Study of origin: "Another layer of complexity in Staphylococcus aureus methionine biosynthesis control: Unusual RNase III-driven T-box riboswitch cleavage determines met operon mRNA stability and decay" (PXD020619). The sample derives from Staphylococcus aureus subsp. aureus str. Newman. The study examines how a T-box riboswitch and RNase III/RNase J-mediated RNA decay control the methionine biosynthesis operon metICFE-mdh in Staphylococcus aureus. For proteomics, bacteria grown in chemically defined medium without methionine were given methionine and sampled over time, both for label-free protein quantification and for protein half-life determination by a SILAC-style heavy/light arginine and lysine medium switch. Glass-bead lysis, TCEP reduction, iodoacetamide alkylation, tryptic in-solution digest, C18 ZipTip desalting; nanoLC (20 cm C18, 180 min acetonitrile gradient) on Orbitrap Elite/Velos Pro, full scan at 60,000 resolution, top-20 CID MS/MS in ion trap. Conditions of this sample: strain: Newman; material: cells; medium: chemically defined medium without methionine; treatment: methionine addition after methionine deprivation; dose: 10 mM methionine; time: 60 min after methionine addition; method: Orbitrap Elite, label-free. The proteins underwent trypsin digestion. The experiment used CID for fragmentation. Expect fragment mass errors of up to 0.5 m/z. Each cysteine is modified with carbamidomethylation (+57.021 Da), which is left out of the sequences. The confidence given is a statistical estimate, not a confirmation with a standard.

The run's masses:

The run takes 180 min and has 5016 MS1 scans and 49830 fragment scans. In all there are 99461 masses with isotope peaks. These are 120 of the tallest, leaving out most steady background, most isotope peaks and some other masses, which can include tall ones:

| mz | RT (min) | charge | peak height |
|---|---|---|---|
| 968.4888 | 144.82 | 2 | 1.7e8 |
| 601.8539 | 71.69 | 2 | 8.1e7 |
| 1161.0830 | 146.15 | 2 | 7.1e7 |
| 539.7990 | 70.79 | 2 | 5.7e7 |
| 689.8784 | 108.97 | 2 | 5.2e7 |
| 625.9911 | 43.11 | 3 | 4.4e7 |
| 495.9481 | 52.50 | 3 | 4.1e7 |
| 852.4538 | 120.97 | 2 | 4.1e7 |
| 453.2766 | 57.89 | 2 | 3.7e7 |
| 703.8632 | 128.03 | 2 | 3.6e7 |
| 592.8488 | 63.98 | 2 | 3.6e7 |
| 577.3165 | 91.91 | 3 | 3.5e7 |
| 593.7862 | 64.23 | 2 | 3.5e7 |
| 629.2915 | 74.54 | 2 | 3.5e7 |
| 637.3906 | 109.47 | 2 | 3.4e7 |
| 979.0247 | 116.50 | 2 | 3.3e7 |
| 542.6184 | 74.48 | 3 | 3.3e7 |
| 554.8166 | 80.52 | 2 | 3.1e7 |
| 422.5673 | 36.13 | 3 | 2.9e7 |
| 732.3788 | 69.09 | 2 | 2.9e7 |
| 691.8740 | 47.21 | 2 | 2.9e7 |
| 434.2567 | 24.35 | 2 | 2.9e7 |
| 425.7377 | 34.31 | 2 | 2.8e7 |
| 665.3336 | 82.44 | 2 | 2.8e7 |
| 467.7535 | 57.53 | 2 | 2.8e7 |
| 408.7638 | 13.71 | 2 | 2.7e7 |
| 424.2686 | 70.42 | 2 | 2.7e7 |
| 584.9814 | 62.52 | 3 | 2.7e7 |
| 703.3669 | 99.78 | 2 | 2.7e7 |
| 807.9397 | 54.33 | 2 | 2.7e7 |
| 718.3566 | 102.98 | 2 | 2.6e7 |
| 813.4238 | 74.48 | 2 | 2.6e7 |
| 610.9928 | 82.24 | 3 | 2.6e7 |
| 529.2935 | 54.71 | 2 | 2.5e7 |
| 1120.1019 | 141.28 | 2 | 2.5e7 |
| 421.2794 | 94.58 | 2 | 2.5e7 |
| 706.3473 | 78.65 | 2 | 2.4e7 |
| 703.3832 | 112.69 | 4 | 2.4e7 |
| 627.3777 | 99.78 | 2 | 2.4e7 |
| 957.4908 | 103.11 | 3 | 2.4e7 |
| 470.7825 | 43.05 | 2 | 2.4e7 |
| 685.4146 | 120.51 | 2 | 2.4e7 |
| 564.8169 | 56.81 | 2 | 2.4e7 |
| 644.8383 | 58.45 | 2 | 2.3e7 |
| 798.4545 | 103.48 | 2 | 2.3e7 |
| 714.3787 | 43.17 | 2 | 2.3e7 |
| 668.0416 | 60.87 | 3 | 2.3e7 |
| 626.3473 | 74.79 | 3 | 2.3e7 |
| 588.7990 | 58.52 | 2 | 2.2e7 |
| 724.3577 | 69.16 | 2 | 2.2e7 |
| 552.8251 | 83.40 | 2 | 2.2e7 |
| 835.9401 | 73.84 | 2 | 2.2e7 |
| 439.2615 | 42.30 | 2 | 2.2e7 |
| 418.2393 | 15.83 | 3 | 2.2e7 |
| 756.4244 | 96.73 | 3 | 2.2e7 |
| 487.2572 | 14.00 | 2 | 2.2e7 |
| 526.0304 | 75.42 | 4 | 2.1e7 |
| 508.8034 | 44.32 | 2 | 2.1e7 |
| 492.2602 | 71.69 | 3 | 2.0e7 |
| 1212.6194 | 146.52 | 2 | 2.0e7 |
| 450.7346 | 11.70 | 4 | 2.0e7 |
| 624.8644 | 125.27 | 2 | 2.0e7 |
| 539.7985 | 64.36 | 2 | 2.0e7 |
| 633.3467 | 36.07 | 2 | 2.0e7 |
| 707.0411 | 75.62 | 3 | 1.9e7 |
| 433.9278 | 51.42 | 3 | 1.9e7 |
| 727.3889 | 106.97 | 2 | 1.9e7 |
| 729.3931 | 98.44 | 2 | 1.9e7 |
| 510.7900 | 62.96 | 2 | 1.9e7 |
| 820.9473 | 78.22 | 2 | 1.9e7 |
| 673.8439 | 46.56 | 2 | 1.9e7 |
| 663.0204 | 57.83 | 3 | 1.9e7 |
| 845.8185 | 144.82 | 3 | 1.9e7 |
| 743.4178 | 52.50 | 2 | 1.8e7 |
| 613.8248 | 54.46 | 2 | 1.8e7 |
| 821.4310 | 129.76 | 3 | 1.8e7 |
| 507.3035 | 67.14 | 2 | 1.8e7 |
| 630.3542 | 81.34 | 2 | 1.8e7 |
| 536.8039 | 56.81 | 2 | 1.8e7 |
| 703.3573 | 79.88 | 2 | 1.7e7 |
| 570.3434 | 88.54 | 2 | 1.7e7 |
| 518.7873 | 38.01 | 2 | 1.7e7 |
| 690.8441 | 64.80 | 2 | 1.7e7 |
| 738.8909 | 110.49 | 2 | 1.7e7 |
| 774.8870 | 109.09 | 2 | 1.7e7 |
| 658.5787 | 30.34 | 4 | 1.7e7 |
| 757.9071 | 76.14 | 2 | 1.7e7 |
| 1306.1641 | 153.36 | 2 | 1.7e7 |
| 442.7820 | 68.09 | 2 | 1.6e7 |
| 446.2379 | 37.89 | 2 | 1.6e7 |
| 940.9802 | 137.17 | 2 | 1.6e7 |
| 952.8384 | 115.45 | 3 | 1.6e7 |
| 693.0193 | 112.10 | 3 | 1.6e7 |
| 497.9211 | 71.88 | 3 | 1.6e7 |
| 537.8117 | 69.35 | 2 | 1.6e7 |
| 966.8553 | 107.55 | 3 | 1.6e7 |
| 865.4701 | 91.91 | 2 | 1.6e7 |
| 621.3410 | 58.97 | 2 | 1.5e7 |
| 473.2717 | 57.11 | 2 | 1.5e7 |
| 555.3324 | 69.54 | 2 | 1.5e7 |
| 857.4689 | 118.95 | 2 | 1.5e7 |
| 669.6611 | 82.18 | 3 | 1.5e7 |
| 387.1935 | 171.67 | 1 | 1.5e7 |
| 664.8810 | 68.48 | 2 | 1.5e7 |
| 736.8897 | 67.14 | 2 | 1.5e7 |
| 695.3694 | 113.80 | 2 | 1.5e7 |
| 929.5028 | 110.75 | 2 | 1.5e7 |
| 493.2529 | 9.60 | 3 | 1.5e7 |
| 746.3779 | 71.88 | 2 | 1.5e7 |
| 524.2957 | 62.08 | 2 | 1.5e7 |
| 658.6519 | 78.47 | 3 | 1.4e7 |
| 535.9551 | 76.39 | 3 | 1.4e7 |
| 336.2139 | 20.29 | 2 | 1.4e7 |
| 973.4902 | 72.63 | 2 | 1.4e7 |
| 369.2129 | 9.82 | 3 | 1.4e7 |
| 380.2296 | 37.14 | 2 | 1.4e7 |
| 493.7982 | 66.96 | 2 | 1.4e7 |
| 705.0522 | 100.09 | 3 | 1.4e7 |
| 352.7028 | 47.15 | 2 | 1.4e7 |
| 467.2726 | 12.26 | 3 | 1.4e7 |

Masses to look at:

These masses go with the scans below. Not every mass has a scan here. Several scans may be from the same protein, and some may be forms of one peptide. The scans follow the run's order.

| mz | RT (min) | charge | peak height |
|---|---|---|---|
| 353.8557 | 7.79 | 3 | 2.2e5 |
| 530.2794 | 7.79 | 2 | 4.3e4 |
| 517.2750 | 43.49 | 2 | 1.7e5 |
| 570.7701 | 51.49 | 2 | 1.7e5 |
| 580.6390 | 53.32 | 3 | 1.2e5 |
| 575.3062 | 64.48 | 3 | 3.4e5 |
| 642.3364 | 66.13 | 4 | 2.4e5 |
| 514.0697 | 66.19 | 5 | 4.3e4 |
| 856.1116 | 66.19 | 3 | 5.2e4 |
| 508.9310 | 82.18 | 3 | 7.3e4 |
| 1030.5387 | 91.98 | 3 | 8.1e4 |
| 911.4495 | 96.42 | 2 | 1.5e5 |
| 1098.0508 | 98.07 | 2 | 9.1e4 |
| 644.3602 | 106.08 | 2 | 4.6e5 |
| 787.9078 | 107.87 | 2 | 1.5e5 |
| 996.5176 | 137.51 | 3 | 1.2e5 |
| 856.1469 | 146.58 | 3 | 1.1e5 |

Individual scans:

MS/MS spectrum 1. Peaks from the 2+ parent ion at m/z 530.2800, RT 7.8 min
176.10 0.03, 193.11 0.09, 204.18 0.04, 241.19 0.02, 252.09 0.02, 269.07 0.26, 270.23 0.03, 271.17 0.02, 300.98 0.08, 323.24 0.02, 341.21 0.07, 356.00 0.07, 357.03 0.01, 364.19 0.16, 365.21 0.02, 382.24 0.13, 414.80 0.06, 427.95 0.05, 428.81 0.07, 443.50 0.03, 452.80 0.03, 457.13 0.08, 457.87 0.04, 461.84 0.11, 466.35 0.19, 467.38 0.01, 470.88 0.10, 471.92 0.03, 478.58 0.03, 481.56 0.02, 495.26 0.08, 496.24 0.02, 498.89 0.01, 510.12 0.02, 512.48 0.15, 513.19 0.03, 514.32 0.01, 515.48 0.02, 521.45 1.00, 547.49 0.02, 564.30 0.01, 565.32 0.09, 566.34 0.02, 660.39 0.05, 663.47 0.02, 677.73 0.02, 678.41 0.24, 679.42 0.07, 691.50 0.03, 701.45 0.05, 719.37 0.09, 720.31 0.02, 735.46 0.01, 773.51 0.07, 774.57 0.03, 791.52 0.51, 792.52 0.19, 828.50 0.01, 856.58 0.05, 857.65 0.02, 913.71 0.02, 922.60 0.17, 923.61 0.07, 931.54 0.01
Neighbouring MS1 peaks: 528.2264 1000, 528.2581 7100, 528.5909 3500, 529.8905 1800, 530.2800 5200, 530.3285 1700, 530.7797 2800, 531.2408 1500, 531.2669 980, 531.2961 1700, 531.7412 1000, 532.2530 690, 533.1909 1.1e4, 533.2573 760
Putative peptide: HMILSHHGK - 0.99
Protein: Cmp binding factor 1 (NWMN_1734, A0A0H3KHB0)
Matched peaks:
  204.18 y_2
  269.07 b_2
  323.24 y_3-H2O
  341.21 y_3
  364.19 b_3-H2O
  365.21 b_3-H2O+i
  382.24 b_3
  461.84 y_8^2
  495.26 b_4
  496.24 b_4+i
  521.45 precursor-H2O^2
  565.32 y_5
  566.34 y_5+i
  660.39 y_6-H2O
  678.41 y_6
  679.42 y_6+i
  691.50 a_6
  701.45 b_6-H2O
  719.37 b_6
  720.31 b_6+i
  773.51 y_7-H2O
  774.57 y_7-H2O+i
  791.52 y_7
  792.52 y_7+i
  856.58 b_7
  857.65 b_7+i
  922.60 y_8
  923.61 y_8+i

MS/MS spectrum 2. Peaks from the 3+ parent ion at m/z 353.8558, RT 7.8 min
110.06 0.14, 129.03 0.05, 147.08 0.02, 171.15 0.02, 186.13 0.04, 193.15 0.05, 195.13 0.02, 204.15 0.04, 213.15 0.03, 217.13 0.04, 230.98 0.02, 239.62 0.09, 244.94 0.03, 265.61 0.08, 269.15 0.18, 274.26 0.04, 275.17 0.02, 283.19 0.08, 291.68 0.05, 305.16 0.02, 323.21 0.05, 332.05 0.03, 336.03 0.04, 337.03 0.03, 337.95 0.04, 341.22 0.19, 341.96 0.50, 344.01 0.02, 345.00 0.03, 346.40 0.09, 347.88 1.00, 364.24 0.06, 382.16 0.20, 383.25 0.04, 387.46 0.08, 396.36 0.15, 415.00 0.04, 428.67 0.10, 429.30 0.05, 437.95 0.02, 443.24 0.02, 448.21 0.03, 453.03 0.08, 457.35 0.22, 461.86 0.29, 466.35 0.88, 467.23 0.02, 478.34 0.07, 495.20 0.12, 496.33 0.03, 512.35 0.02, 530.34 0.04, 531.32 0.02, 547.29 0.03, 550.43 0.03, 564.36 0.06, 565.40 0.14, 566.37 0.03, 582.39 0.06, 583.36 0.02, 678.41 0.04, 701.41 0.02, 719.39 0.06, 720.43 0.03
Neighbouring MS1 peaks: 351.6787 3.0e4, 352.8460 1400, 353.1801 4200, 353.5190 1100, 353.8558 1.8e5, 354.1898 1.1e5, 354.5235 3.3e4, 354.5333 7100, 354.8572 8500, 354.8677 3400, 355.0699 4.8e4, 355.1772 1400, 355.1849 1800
Same neutral mass as scan 1, at another charge and at about the same time. The peaks in common include scan 1's b_3, b_4, b_6, y_2, y_3, y_5, y_6 and y_8^2.
Putative peptide: HMILSHHGK - 0.99
Protein: Cmp binding factor 1 (NWMN_1734, A0A0H3KHB0)
Matched peaks:
  110.06 H immonium
  147.08 y_1
  204.15 y_2
  269.15 b_2
  283.19 y_5^2
  341.22 y_3
  347.88 precursor-H2O^3
  364.24 b_3-H2O
  382.16 b_3
  383.25 b_3+i
  387.46 y_7-H2O^2
  396.36 y_7^2
  428.67 b_7^2
  457.35 b_8^2
  461.86 y_8^2
  478.34 y_4
  495.20 b_4
  496.33 b_4+i
  565.40 y_5
  566.37 y_5+i
  582.39 b_5
  583.36 b_5+i
  678.41 y_6
  719.39 b_6
  720.43 b_6+i

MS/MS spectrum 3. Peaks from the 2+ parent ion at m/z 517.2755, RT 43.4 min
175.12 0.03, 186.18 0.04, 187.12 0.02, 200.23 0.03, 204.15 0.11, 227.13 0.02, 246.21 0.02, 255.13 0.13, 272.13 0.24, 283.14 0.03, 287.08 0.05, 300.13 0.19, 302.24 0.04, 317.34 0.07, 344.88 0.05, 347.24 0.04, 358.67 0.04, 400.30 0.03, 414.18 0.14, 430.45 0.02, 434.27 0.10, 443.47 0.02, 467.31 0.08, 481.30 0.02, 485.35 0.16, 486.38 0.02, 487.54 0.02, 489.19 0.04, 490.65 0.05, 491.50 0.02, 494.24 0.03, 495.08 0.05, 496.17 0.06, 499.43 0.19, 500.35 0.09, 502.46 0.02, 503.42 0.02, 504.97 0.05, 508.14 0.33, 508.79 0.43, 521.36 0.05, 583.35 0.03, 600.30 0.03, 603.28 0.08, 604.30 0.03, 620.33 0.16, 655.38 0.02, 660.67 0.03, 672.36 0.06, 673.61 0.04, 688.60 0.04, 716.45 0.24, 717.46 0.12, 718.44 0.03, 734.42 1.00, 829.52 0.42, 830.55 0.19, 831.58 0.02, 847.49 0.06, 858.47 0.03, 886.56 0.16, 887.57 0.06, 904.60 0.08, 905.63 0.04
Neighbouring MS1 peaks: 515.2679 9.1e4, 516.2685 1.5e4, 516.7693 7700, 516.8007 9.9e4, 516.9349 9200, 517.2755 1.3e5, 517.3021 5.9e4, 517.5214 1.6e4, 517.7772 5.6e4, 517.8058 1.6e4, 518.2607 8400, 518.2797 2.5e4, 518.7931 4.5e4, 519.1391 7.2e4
Putative peptide: WLNVSSTAR - 0.99
Protein: Probable cysteine desulfurase (csd, P63518)
Matched peaks:
  175.12 y_1
  246.21 y_2
  272.13 a_2
  300.13 b_2
  347.24 y_3
  414.18 b_3
  434.27 y_4
  496.17 b_4-NH3
  508.14 precursor-H2O^2
  521.36 y_5
  583.35 b_5-NH3
  600.30 b_5
  603.28 y_6-NH3
  604.30 y_6-NH3+i
  620.33 y_6
  716.45 y_7-H2O
  717.46 y_7-H2O+i
  734.42 y_7
  847.49 y_8

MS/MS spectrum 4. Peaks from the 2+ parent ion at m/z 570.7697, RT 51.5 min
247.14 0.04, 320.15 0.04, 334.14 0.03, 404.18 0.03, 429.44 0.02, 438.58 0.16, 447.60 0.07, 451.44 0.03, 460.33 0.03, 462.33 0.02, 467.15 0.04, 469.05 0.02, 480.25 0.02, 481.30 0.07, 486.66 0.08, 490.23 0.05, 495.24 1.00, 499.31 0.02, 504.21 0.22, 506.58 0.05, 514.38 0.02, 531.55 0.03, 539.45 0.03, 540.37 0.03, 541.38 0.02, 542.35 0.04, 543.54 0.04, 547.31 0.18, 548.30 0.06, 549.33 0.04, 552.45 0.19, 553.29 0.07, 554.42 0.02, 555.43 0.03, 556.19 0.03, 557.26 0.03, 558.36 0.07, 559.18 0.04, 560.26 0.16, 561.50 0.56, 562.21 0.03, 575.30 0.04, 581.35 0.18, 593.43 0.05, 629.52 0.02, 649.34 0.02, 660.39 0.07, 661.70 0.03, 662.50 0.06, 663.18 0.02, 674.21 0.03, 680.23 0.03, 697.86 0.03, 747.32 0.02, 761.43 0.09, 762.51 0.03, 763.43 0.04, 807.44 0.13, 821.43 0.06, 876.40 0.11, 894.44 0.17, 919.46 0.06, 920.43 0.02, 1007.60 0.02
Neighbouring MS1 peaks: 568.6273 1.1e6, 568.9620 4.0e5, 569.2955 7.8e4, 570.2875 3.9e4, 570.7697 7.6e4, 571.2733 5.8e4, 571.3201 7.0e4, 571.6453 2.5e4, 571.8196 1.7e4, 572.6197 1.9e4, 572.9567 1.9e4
Putative peptide: RFYNPESLD - 0.65
Protein: Cmp binding factor 1 (NWMN_1734, A0A0H3KHB0), if the peptide is right
Matched peaks:
  247.14 y_2
  334.14 y_3
  467.15 b_3
  495.24 b_8-H2O^2
  504.21 b_8^2
  542.35 y_5-H2O
  560.26 y_5
  561.50 precursor-H2O^2
  581.35 b_4
  660.39 b_5-H2O
  807.44 b_6
  876.40 b_7-H2O
  894.44 b_7
  1007.60 b_8

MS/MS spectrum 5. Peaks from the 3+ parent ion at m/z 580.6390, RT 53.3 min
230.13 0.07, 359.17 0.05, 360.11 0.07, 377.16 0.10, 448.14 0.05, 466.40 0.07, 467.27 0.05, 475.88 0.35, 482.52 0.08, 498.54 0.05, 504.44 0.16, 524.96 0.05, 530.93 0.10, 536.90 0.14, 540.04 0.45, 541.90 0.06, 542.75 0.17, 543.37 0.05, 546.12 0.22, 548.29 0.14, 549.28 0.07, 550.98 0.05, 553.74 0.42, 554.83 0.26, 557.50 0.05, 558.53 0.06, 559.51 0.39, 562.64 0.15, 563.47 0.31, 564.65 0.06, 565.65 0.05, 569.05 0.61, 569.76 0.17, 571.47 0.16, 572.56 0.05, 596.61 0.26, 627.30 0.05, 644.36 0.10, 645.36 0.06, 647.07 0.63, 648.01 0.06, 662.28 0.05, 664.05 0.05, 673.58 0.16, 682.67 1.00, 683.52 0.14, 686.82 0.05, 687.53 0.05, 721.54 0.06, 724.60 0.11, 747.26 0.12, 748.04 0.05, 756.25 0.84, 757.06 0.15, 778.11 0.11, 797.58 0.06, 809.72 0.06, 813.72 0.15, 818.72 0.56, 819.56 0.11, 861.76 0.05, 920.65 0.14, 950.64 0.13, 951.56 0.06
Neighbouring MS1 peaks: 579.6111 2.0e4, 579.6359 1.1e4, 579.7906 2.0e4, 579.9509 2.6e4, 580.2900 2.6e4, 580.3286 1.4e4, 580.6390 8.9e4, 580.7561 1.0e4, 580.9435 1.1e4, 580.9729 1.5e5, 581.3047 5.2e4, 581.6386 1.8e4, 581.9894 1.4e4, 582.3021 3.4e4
Putative peptide: NDM[Oxidation]ATIKPEEIVHVK - 0.99
Protein: Cmp binding factor 1 (NWMN_1734, A0A0H3KHB0)
Matched peaks:
  230.13 b_2
  359.17 b_3-H2O
  360.11 b_3-NH3
  377.16 b_3
  448.14 b_4
  475.88 y_8^2
  504.44 y_13^3
  540.04 y_9^2
  542.75 y_14^3
  596.61 y_10^2
  644.36 b_6-H2O
  647.07 y_11^2
  662.28 b_6
  673.58 y_12-H2O^2
  682.67 y_12^2
  724.60 y_6
  756.25 y_13^2
  797.58 b_14^2
  813.72 y_14^2
  950.64 y_8
  951.56 y_8+i

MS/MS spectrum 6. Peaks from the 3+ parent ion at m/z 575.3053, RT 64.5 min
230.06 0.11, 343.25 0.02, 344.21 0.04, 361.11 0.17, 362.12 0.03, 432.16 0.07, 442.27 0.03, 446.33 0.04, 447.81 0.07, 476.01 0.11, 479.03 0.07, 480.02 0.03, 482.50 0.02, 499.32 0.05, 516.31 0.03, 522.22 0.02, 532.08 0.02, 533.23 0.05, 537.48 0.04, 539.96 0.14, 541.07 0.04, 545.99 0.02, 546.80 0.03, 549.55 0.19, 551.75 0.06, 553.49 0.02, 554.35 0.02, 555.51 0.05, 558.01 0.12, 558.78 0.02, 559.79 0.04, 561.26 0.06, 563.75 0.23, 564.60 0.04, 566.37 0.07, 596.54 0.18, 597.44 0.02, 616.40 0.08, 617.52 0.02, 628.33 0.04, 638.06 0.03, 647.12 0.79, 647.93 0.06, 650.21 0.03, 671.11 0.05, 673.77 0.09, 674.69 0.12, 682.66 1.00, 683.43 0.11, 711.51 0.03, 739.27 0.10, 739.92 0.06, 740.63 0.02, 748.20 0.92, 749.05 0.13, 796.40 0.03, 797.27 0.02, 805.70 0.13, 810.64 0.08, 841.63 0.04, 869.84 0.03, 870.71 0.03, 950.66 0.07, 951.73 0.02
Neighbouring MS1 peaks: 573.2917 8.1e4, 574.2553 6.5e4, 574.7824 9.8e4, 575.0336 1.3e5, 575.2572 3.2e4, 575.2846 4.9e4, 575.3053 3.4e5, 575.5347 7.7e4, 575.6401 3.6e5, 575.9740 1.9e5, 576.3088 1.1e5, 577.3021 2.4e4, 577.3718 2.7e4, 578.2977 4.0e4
Relative to scan 5, the neutral mass is about 16.00 Da lighter. Shared peaks include scan 5's b_2, y_8, y_8^2, y_9^2, y_10^2, y_11^2 and y_12^2. Moved by the same mass, divided by the ion's charge: that scan's b_3 to 361.11, b_4 to 432.16, y_13^2 to 748.20, y_14^2 to 805.70.
Putative peptide: NDMATIKPEEIVHVK - 0.99
Protein: Cmp binding factor 1 (NWMN_1734, A0A0H3KHB0)
Matched peaks:
  230.06 b_2
  361.11 b_3
  362.12 b_3+i
  432.16 b_4
  476.01 y_8^2
  533.23 b_5
  539.96 y_9^2
  596.54 y_10^2
  647.12 y_11^2
  682.66 y_12^2
  748.20 y_13^2
  805.70 y_14^2
  950.66 y_8
  951.73 y_8+i

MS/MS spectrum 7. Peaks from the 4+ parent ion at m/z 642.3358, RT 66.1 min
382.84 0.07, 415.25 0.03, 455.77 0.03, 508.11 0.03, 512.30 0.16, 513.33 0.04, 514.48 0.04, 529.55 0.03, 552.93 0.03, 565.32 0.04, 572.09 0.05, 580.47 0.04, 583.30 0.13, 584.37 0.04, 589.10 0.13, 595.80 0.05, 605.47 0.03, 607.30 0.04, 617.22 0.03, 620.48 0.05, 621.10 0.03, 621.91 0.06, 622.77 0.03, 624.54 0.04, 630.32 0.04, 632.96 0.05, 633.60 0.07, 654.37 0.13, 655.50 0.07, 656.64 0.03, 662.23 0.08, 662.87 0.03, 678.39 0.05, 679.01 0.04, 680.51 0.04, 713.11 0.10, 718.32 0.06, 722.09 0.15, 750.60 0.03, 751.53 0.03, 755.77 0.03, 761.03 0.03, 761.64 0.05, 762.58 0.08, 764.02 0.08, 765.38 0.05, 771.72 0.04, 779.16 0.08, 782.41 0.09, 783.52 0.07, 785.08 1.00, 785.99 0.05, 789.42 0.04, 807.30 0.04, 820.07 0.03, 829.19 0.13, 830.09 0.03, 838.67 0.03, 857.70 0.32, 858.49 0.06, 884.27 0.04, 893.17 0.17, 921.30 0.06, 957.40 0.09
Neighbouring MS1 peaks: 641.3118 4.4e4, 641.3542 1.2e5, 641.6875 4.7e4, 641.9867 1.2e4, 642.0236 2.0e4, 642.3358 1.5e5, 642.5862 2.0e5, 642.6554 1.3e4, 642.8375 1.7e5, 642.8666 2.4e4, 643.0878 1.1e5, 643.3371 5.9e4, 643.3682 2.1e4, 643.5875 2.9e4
Putative peptide: TIAEIAHQHGAIISVDGAQAAPHMK - 0.99
Protein: Probable cysteine desulfurase (csd, P63518)
Matched peaks:
  512.30 y_4
  583.30 y_5
  584.37 y_5+i
  654.37 y_6
  655.50 y_6+i
  662.23 b_20^3
  713.11 b_14-H2O^2
  722.09 b_14^2
  764.02 b_23^3
  782.41 y_7
  785.08 y_23^3
  829.19 b_16^2
  857.70 b_17^2
  893.17 b_18^2
  957.40 b_19^2

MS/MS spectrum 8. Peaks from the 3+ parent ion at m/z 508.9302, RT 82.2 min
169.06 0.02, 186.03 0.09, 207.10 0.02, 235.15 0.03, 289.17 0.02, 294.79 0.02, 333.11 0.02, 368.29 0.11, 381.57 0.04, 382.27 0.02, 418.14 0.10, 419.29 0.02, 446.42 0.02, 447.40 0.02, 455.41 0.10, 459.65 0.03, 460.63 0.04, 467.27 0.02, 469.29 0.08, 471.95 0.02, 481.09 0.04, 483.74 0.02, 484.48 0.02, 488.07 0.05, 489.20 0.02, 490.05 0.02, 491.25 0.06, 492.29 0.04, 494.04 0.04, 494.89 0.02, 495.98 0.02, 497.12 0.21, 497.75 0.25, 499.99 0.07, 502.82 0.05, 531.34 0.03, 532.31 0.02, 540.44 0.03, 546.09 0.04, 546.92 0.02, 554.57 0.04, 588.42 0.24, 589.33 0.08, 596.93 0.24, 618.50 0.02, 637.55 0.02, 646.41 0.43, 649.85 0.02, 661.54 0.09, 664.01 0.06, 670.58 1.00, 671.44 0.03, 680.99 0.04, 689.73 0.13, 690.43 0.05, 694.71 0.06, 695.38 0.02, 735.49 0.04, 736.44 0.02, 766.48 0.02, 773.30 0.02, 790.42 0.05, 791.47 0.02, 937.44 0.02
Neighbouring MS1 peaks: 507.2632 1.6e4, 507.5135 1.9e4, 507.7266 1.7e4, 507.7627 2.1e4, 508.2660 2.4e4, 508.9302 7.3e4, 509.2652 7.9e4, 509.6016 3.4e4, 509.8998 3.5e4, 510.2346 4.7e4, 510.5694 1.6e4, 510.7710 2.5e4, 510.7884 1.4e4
Putative peptide: GQFTDKIFGLENR - 0.99
Protein: Cmp binding factor 1 (NWMN_1734, A0A0H3KHB0)
Matched peaks:
  169.06 b_2-NH3
  186.03 b_2
  289.17 y_2
  368.29 y_6^2
  418.14 y_3
  419.29 y_3+i
  469.29 b_8^2
  497.75 b_9^2
  588.42 y_5
  589.33 y_5+i
  596.93 y_10^2
  661.54 y_11-H2O^2
  670.58 y_11^2
  735.49 y_6
  790.42 b_7
  791.47 b_7+i
  937.44 b_8

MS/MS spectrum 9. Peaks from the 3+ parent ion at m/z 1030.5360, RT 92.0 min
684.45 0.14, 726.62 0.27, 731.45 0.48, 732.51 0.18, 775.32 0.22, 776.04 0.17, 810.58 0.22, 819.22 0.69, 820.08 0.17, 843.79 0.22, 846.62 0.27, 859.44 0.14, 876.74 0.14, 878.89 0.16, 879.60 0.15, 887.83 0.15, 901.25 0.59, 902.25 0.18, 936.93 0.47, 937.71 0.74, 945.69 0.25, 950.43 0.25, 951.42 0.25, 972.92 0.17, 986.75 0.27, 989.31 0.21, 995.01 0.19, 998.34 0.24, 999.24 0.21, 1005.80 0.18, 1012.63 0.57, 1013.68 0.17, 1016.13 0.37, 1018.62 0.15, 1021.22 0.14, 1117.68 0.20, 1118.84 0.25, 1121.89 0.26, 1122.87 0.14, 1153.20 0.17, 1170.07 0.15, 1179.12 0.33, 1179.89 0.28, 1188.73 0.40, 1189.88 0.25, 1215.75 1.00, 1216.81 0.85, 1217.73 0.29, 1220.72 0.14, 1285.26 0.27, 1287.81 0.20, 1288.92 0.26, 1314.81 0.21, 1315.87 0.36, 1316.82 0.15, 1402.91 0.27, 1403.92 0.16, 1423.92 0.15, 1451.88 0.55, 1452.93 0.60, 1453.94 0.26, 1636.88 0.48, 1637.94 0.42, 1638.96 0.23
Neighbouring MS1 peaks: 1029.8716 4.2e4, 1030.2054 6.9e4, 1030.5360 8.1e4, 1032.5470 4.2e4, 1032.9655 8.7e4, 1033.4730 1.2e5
Putative peptide: RAGVITFNLQDVHPHDVATAVDTEGVAVR picked at isotope +2 - 0.65; or RAGVITFNLQ[Deamidated]DVHPHDVATAVDTEGVAVR picked at isotope +1 - 0.30; or RAGVITFN[Deamidated]LQDVHPHDVATAVDTEGVAVR picked at isotope +1 - 0.05
Protein: Probable cysteine desulfurase (csd, P63518)
Matched peaks, assuming the first:
  726.62 b_13^2
  731.45 y_7
  732.51 y_7+i
  775.32 b_14^2
  819.22 y_16^2
  843.79 b_15^2
  846.62 y_8
  887.83 y_17^2
  901.25 b_16^2
  936.93 y_18^2
  945.69 y_9
  1117.68 y_11
  1121.89 b_21^2
  1179.12 b_22^2
  1188.73 y_12
  1189.88 y_12+i
  1215.75 b_11
  1216.81 b_11+i
  1220.72 b_23-H2O^2
  1285.26 b_24-H2O^2
  1287.81 y_13
  1314.81 b_12
  1423.92 a_13
  1451.88 b_13
  1452.93 b_13+i
  1636.88 y_16
  1637.94 y_16+i

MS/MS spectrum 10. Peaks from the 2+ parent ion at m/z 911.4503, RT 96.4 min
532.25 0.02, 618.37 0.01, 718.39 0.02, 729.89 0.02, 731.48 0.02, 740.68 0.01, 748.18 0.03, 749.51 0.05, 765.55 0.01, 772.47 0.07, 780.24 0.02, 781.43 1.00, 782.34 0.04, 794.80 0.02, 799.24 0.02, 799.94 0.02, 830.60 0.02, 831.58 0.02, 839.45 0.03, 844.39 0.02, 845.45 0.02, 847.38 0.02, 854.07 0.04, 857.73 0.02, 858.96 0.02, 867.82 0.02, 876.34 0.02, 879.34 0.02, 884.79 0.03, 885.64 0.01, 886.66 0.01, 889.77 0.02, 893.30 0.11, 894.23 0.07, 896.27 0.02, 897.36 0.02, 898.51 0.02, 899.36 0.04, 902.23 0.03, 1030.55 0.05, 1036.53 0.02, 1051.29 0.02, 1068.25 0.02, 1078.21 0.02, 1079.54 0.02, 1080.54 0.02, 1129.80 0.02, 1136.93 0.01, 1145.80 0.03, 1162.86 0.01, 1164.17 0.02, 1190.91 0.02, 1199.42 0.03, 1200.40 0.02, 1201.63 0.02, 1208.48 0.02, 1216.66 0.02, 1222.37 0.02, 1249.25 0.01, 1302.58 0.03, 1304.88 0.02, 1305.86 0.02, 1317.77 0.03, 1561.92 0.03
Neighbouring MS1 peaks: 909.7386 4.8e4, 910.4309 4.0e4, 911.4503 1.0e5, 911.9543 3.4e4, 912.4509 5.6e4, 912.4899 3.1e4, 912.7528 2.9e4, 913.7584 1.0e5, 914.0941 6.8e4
Putative peptide: FIPM[Oxidation]TADGELNIEDIK - 0.90
Protein: Probable cysteine desulfurase (csd, P63518)
Matched peaks:
  781.43 y_14^2
  1030.55 y_9
  1145.80 y_10
  1317.77 y_12
  1561.92 y_14

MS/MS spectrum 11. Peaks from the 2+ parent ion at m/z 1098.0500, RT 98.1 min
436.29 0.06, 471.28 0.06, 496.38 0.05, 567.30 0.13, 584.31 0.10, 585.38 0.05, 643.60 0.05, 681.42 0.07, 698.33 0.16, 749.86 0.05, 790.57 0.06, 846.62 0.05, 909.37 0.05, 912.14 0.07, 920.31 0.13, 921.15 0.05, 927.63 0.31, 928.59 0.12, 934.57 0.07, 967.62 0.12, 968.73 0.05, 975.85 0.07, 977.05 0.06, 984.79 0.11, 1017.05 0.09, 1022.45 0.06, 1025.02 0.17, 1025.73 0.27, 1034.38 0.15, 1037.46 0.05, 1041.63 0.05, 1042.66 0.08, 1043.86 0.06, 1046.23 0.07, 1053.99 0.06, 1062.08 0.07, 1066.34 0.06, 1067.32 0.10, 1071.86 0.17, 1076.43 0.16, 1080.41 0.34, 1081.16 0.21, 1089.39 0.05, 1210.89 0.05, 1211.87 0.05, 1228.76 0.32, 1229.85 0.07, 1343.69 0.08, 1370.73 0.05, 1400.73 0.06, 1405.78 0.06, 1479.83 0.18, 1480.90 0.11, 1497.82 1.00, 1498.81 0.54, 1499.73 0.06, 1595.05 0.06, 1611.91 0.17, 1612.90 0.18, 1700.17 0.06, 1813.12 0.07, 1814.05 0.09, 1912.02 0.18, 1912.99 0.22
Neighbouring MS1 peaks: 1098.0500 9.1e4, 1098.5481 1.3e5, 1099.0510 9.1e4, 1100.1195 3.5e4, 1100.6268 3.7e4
Putative peptide: NIENLNPGDSVDHFFLVHK - 0.99
Protein: Cmp binding factor 1 (NWMN_1734, A0A0H3KHB0)
Matched peaks:
  471.28 b_4
  496.38 y_4
  567.30 b_5-NH3
  584.31 b_5
  585.38 b_5+i
  643.60 y_5
  681.42 b_6-NH3
  698.33 b_6
  790.57 y_6
  920.31 y_16^2
  927.63 y_7
  928.59 y_7+i
  967.62 b_9
  968.73 b_9+i
  984.79 y_17^2
  1025.02 b_18^2
  1037.46 b_10-NH3
  1042.66 y_8
  1228.76 y_10
  1229.85 y_10+i
  1343.69 y_11
  1400.73 y_12
  1405.78 b_13
  1479.83 y_13-H2O
  1480.90 y_13-H2O+i
  1497.82 y_13
  1498.81 y_13+i
  1611.91 y_14
  1612.90 y_14+i
  1813.12 b_16
  1814.05 b_16+i
  1912.02 b_17
  1912.99 b_17+i

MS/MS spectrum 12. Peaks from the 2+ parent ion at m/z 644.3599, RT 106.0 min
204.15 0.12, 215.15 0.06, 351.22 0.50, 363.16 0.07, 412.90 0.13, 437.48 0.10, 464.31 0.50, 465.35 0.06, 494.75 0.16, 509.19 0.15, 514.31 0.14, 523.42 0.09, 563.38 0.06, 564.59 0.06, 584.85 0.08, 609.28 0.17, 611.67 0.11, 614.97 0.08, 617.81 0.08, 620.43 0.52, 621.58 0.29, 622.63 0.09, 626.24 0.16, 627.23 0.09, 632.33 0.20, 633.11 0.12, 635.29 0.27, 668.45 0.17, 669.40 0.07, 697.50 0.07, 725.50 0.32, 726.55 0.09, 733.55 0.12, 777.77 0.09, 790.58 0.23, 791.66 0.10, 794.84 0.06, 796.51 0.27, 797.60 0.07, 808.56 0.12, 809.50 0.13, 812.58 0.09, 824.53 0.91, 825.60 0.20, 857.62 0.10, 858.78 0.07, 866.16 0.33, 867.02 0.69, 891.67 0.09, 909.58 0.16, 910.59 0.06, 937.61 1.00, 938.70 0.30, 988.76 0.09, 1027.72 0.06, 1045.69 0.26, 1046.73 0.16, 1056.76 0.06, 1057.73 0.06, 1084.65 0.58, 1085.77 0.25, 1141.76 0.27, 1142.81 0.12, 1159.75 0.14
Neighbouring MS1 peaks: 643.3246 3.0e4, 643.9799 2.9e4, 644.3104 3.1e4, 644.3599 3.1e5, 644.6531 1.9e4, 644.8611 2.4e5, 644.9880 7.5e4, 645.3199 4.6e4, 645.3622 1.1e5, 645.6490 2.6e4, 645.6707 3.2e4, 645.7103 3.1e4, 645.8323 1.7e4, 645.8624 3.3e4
Putative peptide: no reliable match

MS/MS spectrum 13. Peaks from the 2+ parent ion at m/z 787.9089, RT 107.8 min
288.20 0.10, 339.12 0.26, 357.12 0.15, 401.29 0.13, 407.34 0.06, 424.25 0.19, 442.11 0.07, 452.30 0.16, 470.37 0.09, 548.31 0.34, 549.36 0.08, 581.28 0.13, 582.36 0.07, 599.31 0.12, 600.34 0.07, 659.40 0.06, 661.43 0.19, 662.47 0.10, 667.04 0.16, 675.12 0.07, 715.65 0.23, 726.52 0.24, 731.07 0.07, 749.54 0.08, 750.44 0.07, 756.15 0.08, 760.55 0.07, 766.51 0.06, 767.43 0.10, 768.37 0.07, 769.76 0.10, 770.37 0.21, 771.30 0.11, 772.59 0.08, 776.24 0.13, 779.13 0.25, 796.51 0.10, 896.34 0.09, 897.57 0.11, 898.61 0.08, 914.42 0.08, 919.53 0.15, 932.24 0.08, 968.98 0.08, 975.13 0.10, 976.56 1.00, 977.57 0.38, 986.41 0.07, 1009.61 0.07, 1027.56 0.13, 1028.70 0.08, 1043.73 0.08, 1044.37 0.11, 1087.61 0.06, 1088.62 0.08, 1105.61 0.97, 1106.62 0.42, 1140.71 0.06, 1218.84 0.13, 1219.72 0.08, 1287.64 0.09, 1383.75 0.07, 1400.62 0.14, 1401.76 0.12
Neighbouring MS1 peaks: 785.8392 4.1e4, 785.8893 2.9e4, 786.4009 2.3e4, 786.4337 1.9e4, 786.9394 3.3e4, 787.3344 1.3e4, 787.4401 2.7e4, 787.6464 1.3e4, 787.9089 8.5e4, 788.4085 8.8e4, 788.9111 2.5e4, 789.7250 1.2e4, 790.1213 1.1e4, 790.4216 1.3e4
Putative peptide: ELNIEGEEIM[Oxidation]LLR - 0.99
Protein: Cmp binding factor 1 (NWMN_1734, A0A0H3KHB0)
Matched peaks:
  288.20 y_2
  339.12 b_3-H2O
  357.12 b_3
  401.29 y_3
  452.30 b_4-H2O
  470.37 b_4
  548.31 y_4
  549.36 y_4+i
  581.28 b_5-H2O
  599.31 b_5
  661.43 y_5
  662.47 y_5+i
  667.04 y_11^2
  767.43 b_7-H2O
  772.59 y_6-H2O
  779.13 precursor-H2O^2
  896.34 b_8-H2O
  914.42 b_8
  919.53 y_7
  976.56 y_8
  977.57 y_8+i
  1009.61 b_9-H2O
  1027.56 b_9
  1028.70 b_9+i
  1087.61 y_9-H2O
  1105.61 y_9
  1106.62 y_9+i
  1287.64 b_11
  1383.75 b_12-NH3
  1400.62 b_12
  1401.76 b_12+i

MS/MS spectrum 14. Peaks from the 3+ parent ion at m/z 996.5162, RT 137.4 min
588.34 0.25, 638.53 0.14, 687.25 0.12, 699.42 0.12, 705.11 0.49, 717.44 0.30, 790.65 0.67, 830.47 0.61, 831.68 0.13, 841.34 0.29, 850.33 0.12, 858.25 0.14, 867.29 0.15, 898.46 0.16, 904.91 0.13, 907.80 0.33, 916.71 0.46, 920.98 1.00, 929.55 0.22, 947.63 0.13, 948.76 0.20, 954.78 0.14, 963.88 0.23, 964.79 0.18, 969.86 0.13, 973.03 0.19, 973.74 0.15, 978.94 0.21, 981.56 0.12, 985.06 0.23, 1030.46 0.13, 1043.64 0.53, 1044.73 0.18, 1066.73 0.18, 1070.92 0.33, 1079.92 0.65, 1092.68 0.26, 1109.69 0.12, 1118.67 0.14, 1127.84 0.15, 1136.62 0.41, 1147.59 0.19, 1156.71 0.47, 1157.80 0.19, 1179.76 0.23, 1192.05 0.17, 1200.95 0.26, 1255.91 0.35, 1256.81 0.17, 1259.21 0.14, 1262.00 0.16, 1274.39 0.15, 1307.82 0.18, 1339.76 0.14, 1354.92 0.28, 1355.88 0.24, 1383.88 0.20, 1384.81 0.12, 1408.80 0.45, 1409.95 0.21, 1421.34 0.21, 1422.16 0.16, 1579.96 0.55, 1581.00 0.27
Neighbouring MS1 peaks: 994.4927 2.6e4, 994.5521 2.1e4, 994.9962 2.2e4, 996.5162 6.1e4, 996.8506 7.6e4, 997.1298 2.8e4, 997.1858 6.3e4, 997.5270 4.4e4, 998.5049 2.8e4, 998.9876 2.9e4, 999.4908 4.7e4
Putative peptide: RLAYLDSTATSQTPVQVLNVLEDYYK - 0.99
Protein: a variant or close relative of Probable cysteine desulfurase (csd, P63518)
Matched peaks:
  588.34 y_4
  699.42 y_5-H2O
  705.11 b_13^2
  717.44 y_5
  790.65 y_13^2
  830.47 y_6
  841.34 y_14^2
  858.25 b_16-H2O^2
  867.29 b_16^2
  907.80 b_17-H2O^2
  916.71 b_17^2
  929.55 y_7
  948.76 y_16^2
  973.03 b_18^2
  1030.46 b_19^2
  1043.64 y_8
  1044.73 y_8+i
  1070.92 b_20-H2O^2
  1079.92 b_20^2
  1092.68 b_10
  1156.71 y_9
  1157.80 y_9+i
  1179.76 b_11
  1200.95 b_22^2
  1255.91 y_10
  1256.81 y_10+i
  1307.82 b_12
  1339.76 b_24^2
  1383.88 y_11
  1384.81 y_11+i
  1408.80 b_13
  1409.95 b_13+i
  1421.34 b_25^2
  1579.96 y_13
  1581.00 y_13+i

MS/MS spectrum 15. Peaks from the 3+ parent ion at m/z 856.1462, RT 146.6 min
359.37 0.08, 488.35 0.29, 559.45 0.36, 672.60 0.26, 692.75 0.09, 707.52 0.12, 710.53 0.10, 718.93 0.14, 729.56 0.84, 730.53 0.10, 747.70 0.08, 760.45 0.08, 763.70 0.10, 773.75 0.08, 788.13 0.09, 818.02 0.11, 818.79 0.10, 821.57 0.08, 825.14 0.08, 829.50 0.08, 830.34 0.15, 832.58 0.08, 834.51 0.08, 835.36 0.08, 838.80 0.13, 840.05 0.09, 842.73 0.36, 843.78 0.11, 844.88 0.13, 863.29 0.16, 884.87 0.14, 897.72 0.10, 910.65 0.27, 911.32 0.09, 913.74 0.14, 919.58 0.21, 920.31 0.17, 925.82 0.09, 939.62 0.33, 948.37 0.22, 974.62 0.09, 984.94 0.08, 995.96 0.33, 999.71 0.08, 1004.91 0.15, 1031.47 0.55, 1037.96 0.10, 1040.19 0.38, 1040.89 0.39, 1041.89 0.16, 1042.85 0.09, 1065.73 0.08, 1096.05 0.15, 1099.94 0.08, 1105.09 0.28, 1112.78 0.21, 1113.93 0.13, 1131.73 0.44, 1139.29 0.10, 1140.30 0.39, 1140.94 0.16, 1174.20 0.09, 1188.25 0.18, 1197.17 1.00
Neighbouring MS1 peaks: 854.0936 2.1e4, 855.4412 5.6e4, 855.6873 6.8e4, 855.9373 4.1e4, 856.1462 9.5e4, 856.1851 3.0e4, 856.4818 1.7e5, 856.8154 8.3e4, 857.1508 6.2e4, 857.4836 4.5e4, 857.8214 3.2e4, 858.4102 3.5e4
Putative peptide: ADLPTKFEAGTPLIAQAIGLAEAIR - 0.99
Protein: Probable cysteine desulfurase (csd, P63518)
Matched peaks:
  359.37 y_3
  488.35 y_4
  559.45 y_5
  672.60 y_6
  729.56 y_7
  730.53 y_7+i
  763.70 b_15^2
  773.75 b_7
  842.73 y_8
  843.78 y_8+i
  863.29 b_17^2
  897.72 y_18^2
  910.65 b_18-H2O^2
  913.74 y_9
  919.58 b_18^2
  948.37 b_19^2
  1004.91 b_20^2
  1040.19 b_21^2
  1112.78 y_11
  1113.93 y_11+i
  1131.73 b_11
  1140.30 b_23^2

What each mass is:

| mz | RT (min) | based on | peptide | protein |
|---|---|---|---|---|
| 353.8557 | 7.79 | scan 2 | HMILSHHGK | Cmp binding factor 1 (A0A0H3KHB0) |
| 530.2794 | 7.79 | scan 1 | HMILSHHGK | Cmp binding factor 1 (A0A0H3KHB0) |
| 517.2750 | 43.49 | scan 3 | WLNVSSTAR | csd |
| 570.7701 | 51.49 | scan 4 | RFYNPESLD (uncertain) | Cmp binding factor 1 (A0A0H3KHB0), if the peptide is right |
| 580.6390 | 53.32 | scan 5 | NDM[Oxidation]ATIKPEEIVHVK | Cmp binding factor 1 (A0A0H3KHB0) |
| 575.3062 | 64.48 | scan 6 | NDMATIKPEEIVHVK | Cmp binding factor 1 (A0A0H3KHB0) |
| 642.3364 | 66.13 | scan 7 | TIAEIAHQHGAIISVDGAQAAPHMK | csd |
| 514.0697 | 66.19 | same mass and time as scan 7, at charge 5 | TIAEIAHQHGAIISVDGAQAAPHMK | csd |
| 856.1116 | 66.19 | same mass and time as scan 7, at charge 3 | TIAEIAHQHGAIISVDGAQAAPHMK | csd |
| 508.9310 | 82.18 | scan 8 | GQFTDKIFGLENR | Cmp binding factor 1 (A0A0H3KHB0) |
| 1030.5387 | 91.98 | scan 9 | RAGVITFNLQDVHPHDVATAVDTEGVAVR picked at isotope +2 (uncertain) | csd |
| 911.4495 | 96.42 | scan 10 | FIPM[Oxidation]TADGELNIEDIK | csd |
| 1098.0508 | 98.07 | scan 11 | NIENLNPGDSVDHFFLVHK | Cmp binding factor 1 (A0A0H3KHB0) |
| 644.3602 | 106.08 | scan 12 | unlabelled | - |
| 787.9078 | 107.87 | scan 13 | ELNIEGEEIM[Oxidation]LLR | Cmp binding factor 1 (A0A0H3KHB0) |
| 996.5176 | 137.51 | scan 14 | RLAYLDSTATSQTPVQVLNVLEDYYK | a variant or close relative of csd |
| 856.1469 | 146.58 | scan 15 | ADLPTKFEAGTPLIAQAIGLAEAIR | csd |

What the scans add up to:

- Scans 1, 2, 5, 6, 8, 11 and 13: 5 peptides of Cmp binding factor 1 (NWMN_1734, A0A0H3KHB0). These scans cover residues 3-21, 55-69, 231-252 and 292-304 of its 313 residues. Scan 4 may belong here too.
- Scans 3, 7, 9, 10, 14 and 15: 6 peptides of Probable cysteine desulfurase (csd, P63518) or of its close relatives.